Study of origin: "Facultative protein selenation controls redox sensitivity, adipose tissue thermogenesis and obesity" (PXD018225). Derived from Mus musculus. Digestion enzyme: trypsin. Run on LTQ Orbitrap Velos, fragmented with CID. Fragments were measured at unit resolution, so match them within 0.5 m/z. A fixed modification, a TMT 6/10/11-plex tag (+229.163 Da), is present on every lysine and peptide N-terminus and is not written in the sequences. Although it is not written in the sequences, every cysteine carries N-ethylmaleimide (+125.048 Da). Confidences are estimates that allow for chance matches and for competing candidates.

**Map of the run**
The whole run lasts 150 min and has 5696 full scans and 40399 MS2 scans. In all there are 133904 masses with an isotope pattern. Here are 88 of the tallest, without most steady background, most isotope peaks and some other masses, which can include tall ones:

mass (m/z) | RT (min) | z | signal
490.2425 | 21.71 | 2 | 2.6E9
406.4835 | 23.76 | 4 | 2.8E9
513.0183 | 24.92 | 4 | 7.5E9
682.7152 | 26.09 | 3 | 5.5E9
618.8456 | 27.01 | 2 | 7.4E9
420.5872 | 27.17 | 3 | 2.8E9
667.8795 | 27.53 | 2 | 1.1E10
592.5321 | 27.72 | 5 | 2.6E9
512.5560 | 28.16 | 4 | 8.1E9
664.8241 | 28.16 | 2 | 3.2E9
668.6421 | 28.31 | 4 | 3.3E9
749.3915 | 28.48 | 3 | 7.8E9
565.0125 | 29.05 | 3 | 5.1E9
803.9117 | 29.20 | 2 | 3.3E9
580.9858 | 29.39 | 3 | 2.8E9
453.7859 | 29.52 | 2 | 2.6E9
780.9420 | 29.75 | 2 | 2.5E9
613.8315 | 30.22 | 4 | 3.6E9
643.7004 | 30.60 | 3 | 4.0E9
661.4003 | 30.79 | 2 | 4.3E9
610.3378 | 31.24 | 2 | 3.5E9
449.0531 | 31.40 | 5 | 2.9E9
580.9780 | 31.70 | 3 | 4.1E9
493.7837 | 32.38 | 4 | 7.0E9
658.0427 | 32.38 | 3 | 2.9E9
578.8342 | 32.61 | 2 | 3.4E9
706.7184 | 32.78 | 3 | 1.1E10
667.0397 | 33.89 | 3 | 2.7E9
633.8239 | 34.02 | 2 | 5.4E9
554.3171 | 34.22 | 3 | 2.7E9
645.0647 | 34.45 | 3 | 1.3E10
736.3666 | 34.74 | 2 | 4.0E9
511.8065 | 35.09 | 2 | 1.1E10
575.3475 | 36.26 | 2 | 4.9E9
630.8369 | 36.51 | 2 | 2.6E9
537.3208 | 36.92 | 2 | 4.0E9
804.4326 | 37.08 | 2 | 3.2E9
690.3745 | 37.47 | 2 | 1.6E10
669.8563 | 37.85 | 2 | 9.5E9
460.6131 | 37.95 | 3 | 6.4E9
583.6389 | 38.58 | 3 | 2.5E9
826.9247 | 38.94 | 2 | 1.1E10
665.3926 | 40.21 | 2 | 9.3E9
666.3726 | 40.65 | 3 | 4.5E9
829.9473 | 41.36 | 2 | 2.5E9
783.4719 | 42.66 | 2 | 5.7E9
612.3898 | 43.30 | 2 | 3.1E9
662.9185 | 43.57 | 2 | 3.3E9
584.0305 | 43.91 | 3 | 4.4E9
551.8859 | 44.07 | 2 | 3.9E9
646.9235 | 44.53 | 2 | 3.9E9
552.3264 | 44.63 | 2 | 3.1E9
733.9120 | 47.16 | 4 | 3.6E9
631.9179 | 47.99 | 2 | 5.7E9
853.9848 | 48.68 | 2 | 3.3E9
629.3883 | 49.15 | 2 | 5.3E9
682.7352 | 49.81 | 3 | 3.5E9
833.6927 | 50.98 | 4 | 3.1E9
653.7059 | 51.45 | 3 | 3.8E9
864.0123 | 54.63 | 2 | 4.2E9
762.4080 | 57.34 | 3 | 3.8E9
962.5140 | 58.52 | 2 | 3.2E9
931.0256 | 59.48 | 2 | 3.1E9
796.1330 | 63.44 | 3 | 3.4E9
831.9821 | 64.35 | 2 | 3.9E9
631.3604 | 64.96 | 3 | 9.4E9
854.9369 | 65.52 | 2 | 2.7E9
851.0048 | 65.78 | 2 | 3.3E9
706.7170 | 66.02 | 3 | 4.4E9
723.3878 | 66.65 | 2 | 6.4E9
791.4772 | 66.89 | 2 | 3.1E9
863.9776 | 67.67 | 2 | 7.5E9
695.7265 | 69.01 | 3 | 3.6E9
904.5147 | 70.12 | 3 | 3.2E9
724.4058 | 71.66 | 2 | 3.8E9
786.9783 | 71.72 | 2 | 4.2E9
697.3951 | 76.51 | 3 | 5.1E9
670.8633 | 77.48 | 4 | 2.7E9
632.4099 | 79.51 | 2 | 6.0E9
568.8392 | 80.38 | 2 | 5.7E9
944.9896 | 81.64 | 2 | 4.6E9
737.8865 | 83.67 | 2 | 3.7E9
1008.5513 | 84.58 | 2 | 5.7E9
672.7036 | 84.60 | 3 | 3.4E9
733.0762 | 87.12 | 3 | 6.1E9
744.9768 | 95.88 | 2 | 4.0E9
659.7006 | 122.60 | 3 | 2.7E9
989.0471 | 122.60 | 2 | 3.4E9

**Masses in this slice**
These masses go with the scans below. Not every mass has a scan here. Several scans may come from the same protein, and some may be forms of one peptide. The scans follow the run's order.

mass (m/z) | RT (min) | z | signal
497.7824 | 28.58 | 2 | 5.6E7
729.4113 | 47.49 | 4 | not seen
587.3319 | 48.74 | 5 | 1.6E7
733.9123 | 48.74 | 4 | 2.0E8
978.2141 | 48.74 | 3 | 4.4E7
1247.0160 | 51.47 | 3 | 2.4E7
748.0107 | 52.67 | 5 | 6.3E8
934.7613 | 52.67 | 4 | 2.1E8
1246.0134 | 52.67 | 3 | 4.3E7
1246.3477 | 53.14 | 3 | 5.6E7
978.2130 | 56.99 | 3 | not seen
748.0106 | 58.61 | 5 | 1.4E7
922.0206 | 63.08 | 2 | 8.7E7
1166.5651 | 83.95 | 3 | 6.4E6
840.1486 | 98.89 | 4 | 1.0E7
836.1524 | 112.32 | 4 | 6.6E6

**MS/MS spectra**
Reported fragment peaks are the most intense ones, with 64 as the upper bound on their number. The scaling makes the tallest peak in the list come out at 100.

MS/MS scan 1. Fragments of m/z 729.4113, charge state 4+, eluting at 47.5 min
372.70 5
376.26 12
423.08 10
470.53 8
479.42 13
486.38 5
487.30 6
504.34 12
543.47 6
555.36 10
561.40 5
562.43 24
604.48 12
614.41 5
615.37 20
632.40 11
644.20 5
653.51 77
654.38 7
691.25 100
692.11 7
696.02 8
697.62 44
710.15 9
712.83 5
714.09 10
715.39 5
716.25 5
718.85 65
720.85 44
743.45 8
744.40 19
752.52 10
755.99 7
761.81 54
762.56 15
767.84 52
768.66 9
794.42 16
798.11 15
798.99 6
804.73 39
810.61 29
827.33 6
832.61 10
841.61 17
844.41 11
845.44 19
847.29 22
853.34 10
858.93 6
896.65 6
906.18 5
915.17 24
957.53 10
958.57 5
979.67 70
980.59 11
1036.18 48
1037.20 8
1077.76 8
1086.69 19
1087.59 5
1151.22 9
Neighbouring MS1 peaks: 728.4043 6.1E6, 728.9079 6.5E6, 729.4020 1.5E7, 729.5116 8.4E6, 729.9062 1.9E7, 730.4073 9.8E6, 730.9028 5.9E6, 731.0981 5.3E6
Ions assigned: 376.26 [y1], 504.34 [y2], 632.40 [y3], 844.41 [y5], 423.08 [y5^2], 957.53 [y6], 479.42 [y6^2], 1086.69 [y7], 896.65 [y14^2], 562.43 [b6^2], 696.02 [b9^2], 798.11 [b11^2], 841.61 [b12^2], 915.17 [b13^2], 979.67 [b14^2], 653.51 [b14^3], 1036.18 [b15^2], 691.25 [b15^3], 1077.76 [b16^2], 718.85 [b16^3], 804.73 [b18^3], 486.38 [y2-H2O], 487.30 [y2-NH3], 614.41 [y3-H2O], 615.37 [y3-NH3], 743.45 [y4-H2O], 744.40 [y4-NH3], 810.61 [y12-H2O^2], 832.61 [b12-H2O^2], 906.18 [b13-H2O^2], 761.81 [b17^3 or y4], 958.57 [y6 isotope], 1087.59 [y7 isotope]
Top hit: AAHKQEPGLGFSFELT(-h2o)EQQK
Conf.: fairly confident, 85%
Other contenders: none of these (doubtful, 15%)

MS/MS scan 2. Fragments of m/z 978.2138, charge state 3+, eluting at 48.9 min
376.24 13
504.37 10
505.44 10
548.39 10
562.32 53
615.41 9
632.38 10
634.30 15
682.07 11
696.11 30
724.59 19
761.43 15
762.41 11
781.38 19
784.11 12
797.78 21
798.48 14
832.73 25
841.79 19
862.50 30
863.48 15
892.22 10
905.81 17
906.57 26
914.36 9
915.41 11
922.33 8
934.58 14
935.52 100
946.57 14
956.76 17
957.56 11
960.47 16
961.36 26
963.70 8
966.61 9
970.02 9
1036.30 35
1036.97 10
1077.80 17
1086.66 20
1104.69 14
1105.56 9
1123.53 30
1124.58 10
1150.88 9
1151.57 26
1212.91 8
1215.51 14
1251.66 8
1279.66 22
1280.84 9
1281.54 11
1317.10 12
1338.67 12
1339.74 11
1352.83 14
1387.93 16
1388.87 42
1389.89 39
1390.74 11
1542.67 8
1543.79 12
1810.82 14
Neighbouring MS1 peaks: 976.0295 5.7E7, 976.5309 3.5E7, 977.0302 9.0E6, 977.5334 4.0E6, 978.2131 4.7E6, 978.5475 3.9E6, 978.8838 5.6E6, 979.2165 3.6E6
Relative to scan 1, this peptide measures about 18.00 Da heavier. The peaks in common include that scan's b9^2, b11^2, b12^2, b13^2, b15^2, y1, y2 and y3. Moved by the same mass, divided by the ion's charge: scan 1's y5 to 862.50, y7 to 1104.69, y14^2 to 905.81.
Ions assigned: 376.24 [y1], 504.37 [y2], 632.38 [y3], 761.43 [y4], 862.50 [y5], 1104.69 [y7], 1251.66 [y8], 1338.67 [y9], 1542.67 [y11], 905.81 [y14^2], 970.02 [y15^2], 1212.91 [y17^2], 1281.54 [y18^2], 1317.10 [y19^2], 1123.53 [b6], 562.32 [b6^2], 696.11 [b9^2], 724.59 [b10^2], 797.78 [b11^2], 841.79 [b12^2], 915.41 [b13^2], 1036.30 [b15^2], 1151.57 [b17^2], 1215.51 [b18^2], 1279.66 [b19^2], 615.41 [y3-NH3], 1077.80 [b16-H2O^2], 966.61 [a5], 1086.66 [b16^2 or y7-H2O], 863.48 [y5 isotope], 1105.56 [y7 isotope], 1124.58 [b6 isotope], 1339.74 [y9 isotope]
Top hit: AAHKQEPGLGFSFELTEQQK
Conf.: confident, 99%

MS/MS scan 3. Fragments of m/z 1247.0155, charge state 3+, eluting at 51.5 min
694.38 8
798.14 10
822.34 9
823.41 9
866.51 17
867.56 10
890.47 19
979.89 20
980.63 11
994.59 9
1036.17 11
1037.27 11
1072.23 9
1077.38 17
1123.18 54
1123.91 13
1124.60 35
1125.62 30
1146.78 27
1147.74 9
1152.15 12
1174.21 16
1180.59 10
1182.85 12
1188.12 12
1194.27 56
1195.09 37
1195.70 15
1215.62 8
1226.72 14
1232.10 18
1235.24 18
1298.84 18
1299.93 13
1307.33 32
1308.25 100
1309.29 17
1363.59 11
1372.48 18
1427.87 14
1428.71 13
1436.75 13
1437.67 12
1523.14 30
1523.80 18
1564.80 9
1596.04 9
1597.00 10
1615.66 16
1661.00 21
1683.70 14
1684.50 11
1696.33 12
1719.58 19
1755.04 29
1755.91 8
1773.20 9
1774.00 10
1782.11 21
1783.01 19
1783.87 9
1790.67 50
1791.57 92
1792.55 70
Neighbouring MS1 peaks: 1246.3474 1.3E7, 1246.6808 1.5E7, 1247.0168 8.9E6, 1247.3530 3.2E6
Ions assigned: 694.38 [y6], 823.41 [y7], 1180.59 [y8], 1436.75 [y10], 890.47 [y13^2], 1072.23 [y16^2], 1174.21 [y18^2], 1307.33 [y21^2], 1372.48 [y22^2], 1683.70 [y25^2], 866.51 [b4], 994.59 [b5], 798.14 [b11^2], 979.89 [b14^2], 1036.17 [b15^2], 1215.62 [b18^2], 1596.04 [b22^2], 1696.33 [b24^2], 1782.11 [b26^2], 867.56 [b4 isotope], 1437.67 [y10 isotope]
Top hit: AAHKQEPGLGFSFELTEQQKEFQ(deam)ATAR at M+2
Conf.: tentative, 50%
Other contenders: AAHKQEPGLGFSFELTEQQKEFQATAR at M+3 (doubtful, 10%); AAHKQEPGLGFSFELTEQ(deam)QKEFQATAR at M+2 (doubtful, 5%); none of these (doubtful, 35%)

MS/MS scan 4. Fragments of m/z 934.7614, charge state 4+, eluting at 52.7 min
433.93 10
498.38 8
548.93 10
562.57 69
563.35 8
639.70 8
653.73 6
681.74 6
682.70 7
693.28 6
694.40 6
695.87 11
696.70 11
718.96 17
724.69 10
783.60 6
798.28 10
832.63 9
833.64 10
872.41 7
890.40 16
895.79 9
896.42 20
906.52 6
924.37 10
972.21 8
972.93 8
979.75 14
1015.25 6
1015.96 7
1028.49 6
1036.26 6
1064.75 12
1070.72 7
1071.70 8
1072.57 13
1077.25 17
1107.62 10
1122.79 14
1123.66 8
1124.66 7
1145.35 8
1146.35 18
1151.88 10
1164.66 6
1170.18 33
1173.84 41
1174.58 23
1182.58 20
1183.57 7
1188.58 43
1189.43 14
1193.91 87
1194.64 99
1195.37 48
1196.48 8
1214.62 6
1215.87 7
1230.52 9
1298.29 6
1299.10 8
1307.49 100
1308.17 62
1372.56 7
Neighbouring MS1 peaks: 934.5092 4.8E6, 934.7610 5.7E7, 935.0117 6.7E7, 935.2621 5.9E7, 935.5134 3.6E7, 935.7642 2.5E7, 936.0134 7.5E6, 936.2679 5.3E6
Relative to scan 2, the neutral mass is about 803.40 Da heavier. The peaks in common include scan 2's b6^2, b9^2 and b15^2.
Ions assigned: 693.28 [y6], 890.40 [y13^2], 1071.70 [y16^2], 1145.35 [y17^2], 1173.84 [y18^2], 1230.52 [y19^2], 433.93 [b4^2], 562.57 [b6^2], 695.87 [b9^2], 798.28 [b11^2], 979.75 [b14^2], 1036.26 [b15^2], 1298.29 [y21-H2O^2], 724.69 [b10^2 or b16^3], 833.64 [y12^2 or y20-H2O^3], 1307.49 [y21^2 or y9]
Top hit: AAHKQEPGLGFSFELTEQQKEFQATAR
Conf.: confident, 99%

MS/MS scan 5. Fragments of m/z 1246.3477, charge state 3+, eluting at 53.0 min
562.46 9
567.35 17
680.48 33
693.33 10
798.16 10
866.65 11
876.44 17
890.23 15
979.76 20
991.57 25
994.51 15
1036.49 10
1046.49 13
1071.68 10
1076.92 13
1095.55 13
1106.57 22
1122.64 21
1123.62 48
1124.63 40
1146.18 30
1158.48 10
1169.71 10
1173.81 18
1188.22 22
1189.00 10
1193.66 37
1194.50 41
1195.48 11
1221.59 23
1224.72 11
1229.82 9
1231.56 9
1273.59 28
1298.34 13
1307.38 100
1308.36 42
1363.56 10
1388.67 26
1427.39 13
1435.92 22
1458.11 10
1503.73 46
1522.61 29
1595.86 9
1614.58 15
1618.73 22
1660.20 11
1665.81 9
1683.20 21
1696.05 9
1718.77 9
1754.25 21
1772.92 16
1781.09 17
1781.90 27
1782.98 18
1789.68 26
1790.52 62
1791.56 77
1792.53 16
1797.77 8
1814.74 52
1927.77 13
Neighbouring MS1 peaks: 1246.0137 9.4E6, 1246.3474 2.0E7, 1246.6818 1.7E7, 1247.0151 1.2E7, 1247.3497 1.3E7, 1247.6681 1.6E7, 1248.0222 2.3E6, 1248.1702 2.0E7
Ions assigned: 693.33 [y6], 1665.81 [y12], 890.23 [y13^2], 1071.68 [y16^2], 1173.81 [y18^2], 1307.38 [y21^2], 1614.58 [y24^2], 1683.20 [y25^2], 1718.77 [y26^2], 1146.18 [y26^3], 866.65 [b4], 994.51 [b5], 1123.62 [b6], 562.46 [b6^2], 798.16 [b11^2], 979.76 [b14^2], 1036.49 [b15^2], 1458.11 [b20^2], 1522.61 [b21^2], 1595.86 [b22^2], 1660.20 [b23^2], 1781.90 [b26^2], 1188.22 [b26^3], 1298.34 [y21-H2O^2], 1106.57 [b6-NH3], 1435.92 [y23^2 or y10], 1124.63 [b6 isotope]
Top hit: AAHKQEPGLGFSFELTEQQKEFQATAR at M+1
Conf.: confident, 98%

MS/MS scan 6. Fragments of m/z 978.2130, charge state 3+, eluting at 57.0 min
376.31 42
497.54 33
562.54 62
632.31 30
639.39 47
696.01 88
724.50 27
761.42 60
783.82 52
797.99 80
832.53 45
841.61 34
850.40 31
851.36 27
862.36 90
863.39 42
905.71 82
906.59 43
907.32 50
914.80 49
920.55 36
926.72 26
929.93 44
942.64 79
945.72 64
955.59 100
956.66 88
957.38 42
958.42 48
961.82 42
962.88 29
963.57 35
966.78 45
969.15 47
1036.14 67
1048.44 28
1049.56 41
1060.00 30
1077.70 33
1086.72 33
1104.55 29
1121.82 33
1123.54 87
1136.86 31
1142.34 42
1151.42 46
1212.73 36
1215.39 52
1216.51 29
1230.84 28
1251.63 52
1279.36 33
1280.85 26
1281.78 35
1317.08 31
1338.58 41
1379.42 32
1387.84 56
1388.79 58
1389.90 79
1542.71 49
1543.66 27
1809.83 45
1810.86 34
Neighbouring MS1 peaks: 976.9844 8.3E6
Same precursor as scan 2, but 8 min later. Shared peaks include scan 2's y5, y7, y8, y9, y11, y14^2, y17^2 and y19^2.
Ions assigned: 376.31 [y1], 632.31 [y3], 761.42 [y4], 862.36 [y5], 1104.55 [y7], 1251.63 [y8], 1338.58 [y9], 1542.71 [y11], 1809.83 [y14], 905.71 [y14^2], 1212.73 [y17^2], 1280.85 [y18^2], 1317.08 [y19^2], 1123.54 [b6], 562.54 [b6^2], 639.39 [b8^2], 696.01 [b9^2], 724.50 [b10^2], 797.99 [b11^2], 841.61 [b12^2], 914.80 [b13^2], 1036.14 [b15^2], 1086.72 [b16^2], 1151.42 [b17^2], 1215.39 [b18^2], 1279.36 [b19^2], 863.39 [y5 isotope], 1543.66 [y11 isotope], 1810.86 [y14 isotope]
Top hit: AAHKQEPGLGFSFELTEQQK
Conf.: confident, 99%

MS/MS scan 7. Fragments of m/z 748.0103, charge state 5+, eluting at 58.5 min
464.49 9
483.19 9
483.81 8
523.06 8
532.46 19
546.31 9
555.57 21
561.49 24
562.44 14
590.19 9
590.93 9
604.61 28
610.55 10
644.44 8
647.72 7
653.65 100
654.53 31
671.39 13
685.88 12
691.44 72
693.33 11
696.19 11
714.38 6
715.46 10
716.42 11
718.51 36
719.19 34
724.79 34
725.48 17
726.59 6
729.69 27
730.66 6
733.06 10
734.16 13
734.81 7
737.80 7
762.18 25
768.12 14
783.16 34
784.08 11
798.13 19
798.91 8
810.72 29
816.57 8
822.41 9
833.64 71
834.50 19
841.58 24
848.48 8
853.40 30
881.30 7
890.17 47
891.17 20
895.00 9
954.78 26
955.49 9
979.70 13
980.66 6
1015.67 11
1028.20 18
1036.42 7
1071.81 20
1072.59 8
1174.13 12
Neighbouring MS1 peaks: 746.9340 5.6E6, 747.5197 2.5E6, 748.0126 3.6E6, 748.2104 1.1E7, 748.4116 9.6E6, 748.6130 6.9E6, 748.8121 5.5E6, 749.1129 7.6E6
The same neutral mass as scan 4, in a different charge state, but 6 min later. Shared peaks include scan 4's b9^2, b11^2, b14^2, b15^2, y6, y13^2 and y16^2.
Ions assigned: 546.31 [y5], 693.33 [y6], 822.41 [y7], 718.51 [y10^2], 890.17 [y13^2], 954.78 [y14^2], 1028.20 [y15^2], 1071.81 [y16^2], 696.19 [b9^2], 798.13 [b11^2], 841.58 [b12^2], 979.70 [b14^2], 653.65 [b14^3], 1036.42 [b15^2], 691.44 [b15^3], 853.40 [b19^3], 848.48 [b4-H2O], 724.79 [b16^3 or b10^2], 783.16 [y11^2 or y18^3], 833.64 [y12^2 or y20-H2O^3]
Top hit: AAHKQEPGLGFSFELTEQQKEFQATAR
Conf.: confident, 99%

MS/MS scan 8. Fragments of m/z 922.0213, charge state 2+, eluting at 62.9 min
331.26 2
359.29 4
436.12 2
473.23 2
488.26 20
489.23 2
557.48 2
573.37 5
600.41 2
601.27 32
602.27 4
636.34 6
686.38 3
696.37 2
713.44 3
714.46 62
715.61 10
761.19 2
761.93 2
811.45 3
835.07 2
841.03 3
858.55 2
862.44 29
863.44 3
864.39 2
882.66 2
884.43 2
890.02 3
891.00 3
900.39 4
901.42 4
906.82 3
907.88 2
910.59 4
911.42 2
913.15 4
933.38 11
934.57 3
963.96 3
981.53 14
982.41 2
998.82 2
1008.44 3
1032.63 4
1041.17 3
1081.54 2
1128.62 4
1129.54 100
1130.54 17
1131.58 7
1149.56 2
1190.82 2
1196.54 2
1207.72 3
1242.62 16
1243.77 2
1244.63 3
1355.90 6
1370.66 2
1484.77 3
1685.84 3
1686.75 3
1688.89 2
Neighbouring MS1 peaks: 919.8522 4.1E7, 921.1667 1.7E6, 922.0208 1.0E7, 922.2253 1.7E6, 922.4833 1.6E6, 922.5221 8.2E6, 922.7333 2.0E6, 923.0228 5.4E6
Ions assigned: 473.23 [y2], 636.34 [y3], 862.44 [y5], 933.38 [y6], 1032.63 [y7], 1129.54 [y8], 1242.62 [y9], 1355.90 [y10], 1484.77 [y11], 488.26 [b2], 601.27 [b3], 714.46 [b4], 811.45 [b5], 910.59 [b6], 981.53 [b7], 1207.72 [b9], 1370.66 [b10], 696.37 [b4-H2O], 331.26 [a1], 573.37 [a3], 686.38 [a4], 913.15 [p-H2O^2], 489.23 [b2 isotope], 602.27 [b3 isotope], 715.61 [b4 isotope], 863.44 [y5 isotope], 911.42 [b6 isotope], 934.57 [y6 isotope], 982.41 [b7 isotope], 1130.54 [y8 isotope], 1243.77 [y9 isotope]
Top hit: EEIIPVAPEYD(-h2o)K
Conf.: fairly confident, 90%

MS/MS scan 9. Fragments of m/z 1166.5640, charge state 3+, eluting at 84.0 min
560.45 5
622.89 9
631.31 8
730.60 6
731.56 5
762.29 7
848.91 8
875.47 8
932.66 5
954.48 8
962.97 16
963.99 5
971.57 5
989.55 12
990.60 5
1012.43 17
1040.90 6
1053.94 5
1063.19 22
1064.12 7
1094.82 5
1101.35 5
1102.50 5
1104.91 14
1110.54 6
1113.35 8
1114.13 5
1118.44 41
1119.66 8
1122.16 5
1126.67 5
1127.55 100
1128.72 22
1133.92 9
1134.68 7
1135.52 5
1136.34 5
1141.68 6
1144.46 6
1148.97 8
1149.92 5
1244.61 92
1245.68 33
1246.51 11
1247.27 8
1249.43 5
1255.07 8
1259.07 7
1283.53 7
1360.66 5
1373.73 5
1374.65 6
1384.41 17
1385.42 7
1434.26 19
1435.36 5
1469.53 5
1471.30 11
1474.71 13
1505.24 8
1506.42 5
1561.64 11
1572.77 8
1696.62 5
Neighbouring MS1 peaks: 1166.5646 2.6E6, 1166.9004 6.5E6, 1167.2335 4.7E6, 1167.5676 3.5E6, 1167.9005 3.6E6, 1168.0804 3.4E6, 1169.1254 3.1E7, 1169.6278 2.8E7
Ions assigned: 560.45 [y3], 631.31 [y4], 989.55 [y8], 1244.61 [y11], 622.89 [y11^2], 1373.73 [y12], 1474.71 [y13], 875.47 [b5], 1696.62 [b11], 848.91 [b11^2], 962.97 [b12^2], 1012.43 [b13^2], 1063.19 [b14^2], 1127.55 [b15^2], 1283.53 [b19^2], 1384.41 [b21^2], 1434.26 [b22^2], 1469.53 [b23^2], 1505.24 [b24^2], 1561.64 [b25^2], 971.57 [y8-H2O], 954.48 [b6-H2O], 1053.94 [b14-H2O^2], 1118.44 [b15-H2O^2], 990.60 [y8 isotope], 1245.68 [y11 isotope]
Top hit: RMTEQPMMCAYCVTEPSAGSDVAAIK
Conf.: confident, 99%

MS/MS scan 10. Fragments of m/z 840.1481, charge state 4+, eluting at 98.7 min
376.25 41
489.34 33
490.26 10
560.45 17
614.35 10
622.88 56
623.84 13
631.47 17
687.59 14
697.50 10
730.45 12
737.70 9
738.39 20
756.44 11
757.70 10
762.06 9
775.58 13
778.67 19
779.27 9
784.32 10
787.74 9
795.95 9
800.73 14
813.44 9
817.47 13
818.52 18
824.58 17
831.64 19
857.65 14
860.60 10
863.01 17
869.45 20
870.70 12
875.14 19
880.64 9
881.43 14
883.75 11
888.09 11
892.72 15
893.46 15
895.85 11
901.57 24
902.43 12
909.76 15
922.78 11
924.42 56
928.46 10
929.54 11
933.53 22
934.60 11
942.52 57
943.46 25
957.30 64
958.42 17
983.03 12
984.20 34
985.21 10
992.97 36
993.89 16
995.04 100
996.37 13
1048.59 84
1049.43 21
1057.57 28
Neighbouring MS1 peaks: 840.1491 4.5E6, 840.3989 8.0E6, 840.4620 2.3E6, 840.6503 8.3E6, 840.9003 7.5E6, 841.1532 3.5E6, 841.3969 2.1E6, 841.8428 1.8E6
Ions assigned: 376.25 [y1], 489.34 [y2], 560.45 [y3], 631.47 [y4], 730.45 [y5], 622.88 [y11^2], 687.59 [y12^2], 787.74 [y14^2], 901.57 [y15^2], 983.03 [y16^2], 942.52 [b12^2], 992.97 [b13^2], 1057.57 [b14^2], 984.20 [b13-H2O^2], 1048.59 [b14-H2O^2], 490.26 [y2 isotope]
Top hit: M(ox)TEQPMMCAYCVTEPSAGSDVAAIK
Conf.: doubtful, 35%
Other contenders: MTEQPMM(ox)CAYCVTEPSAGSDVAAIK (doubtful, 30%); MTEQPM(ox)MCAYCVTEPSAGSDVAAIK (doubtful, 25%)

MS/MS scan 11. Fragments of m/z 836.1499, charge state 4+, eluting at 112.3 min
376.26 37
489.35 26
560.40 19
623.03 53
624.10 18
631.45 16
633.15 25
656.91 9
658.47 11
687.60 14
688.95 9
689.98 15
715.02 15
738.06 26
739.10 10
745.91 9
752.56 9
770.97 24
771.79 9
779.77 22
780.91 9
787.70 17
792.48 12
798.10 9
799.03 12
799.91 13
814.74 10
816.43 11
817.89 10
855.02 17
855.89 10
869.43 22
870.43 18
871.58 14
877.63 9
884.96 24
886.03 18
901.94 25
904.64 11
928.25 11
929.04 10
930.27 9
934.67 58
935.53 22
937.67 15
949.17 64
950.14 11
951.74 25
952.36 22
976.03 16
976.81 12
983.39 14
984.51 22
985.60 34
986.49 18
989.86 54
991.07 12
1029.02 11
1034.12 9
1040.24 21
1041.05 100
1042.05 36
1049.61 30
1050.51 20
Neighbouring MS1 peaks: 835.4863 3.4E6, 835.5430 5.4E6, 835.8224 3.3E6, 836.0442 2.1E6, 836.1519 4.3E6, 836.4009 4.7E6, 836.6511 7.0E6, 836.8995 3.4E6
Compared with scan 9, the neutral mass is about 156.10 Da lighter. The peaks in common include that scan's y3, y4, y8 and y11^2. Shifted by that mass, divided by the ion's charge: scan 9's b13^2 to 934.67 (b12^2 here), b15^2 to 1049.61 (b14^2 here).
Ions assigned: 376.26 [y1], 489.35 [y2], 560.40 [y3], 631.45 [y4], 989.86 [y8], 623.03 [y11^2], 687.60 [y12^2], 738.06 [y13^2], 787.70 [y14^2], 816.43 [b5], 934.67 [b12^2], 1049.61 [b14^2]
Top hit: MTEQPMMCAYCVTEPSAGSDVAAIK
Conf.: confident, 99%

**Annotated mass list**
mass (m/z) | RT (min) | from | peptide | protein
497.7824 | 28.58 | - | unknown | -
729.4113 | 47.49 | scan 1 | AAHKQEPGLGFSFELT(-h2o)EQQK | Acadm
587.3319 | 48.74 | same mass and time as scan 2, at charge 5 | AAHKQEPGLGFSFELTEQQK | Acadm
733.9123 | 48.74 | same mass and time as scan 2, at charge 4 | AAHKQEPGLGFSFELTEQQK | Acadm
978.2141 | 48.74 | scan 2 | AAHKQEPGLGFSFELTEQQK | Acadm
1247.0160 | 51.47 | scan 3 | AAHKQEPGLGFSFELTEQQKEFQ(deam)ATAR at M+2 (uncertain) | Acadm, if the peptide is right
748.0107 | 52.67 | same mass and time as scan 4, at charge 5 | AAHKQEPGLGFSFELTEQQKEFQATAR | Acadm
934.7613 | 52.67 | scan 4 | AAHKQEPGLGFSFELTEQQKEFQATAR | Acadm
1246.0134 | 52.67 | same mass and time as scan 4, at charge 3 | AAHKQEPGLGFSFELTEQQKEFQATAR | Acadm
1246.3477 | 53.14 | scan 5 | AAHKQEPGLGFSFELTEQQKEFQATAR at M+1 | Acadm
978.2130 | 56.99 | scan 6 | AAHKQEPGLGFSFELTEQQK | Acadm
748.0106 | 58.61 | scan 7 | AAHKQEPGLGFSFELTEQQKEFQATAR | Acadm
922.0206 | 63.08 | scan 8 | EEIIPVAPEYD(-h2o)K | Acadm
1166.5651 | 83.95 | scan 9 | RMTEQPMMCAYCVTEPSAGSDVAAIK | Acadm
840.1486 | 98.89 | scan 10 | M(ox)TEQPMMCAYCVTEPSAGSDVAAIK (site uncertain) | Acadm
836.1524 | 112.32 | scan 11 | MTEQPMMCAYCVTEPSAGSDVAAIK | Acadm

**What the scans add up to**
- Scans 1, 2, 4, 5, 6, 7, 8, 9, 10 and 11: 5 peptides of Medium-chain specific acyl-CoA dehydrogenase, mitochondrial (Acadm, P45952). These scans cover residues 27-53, 58-69 and 148-173 of its 421 residues. Scan 3 may belong here too.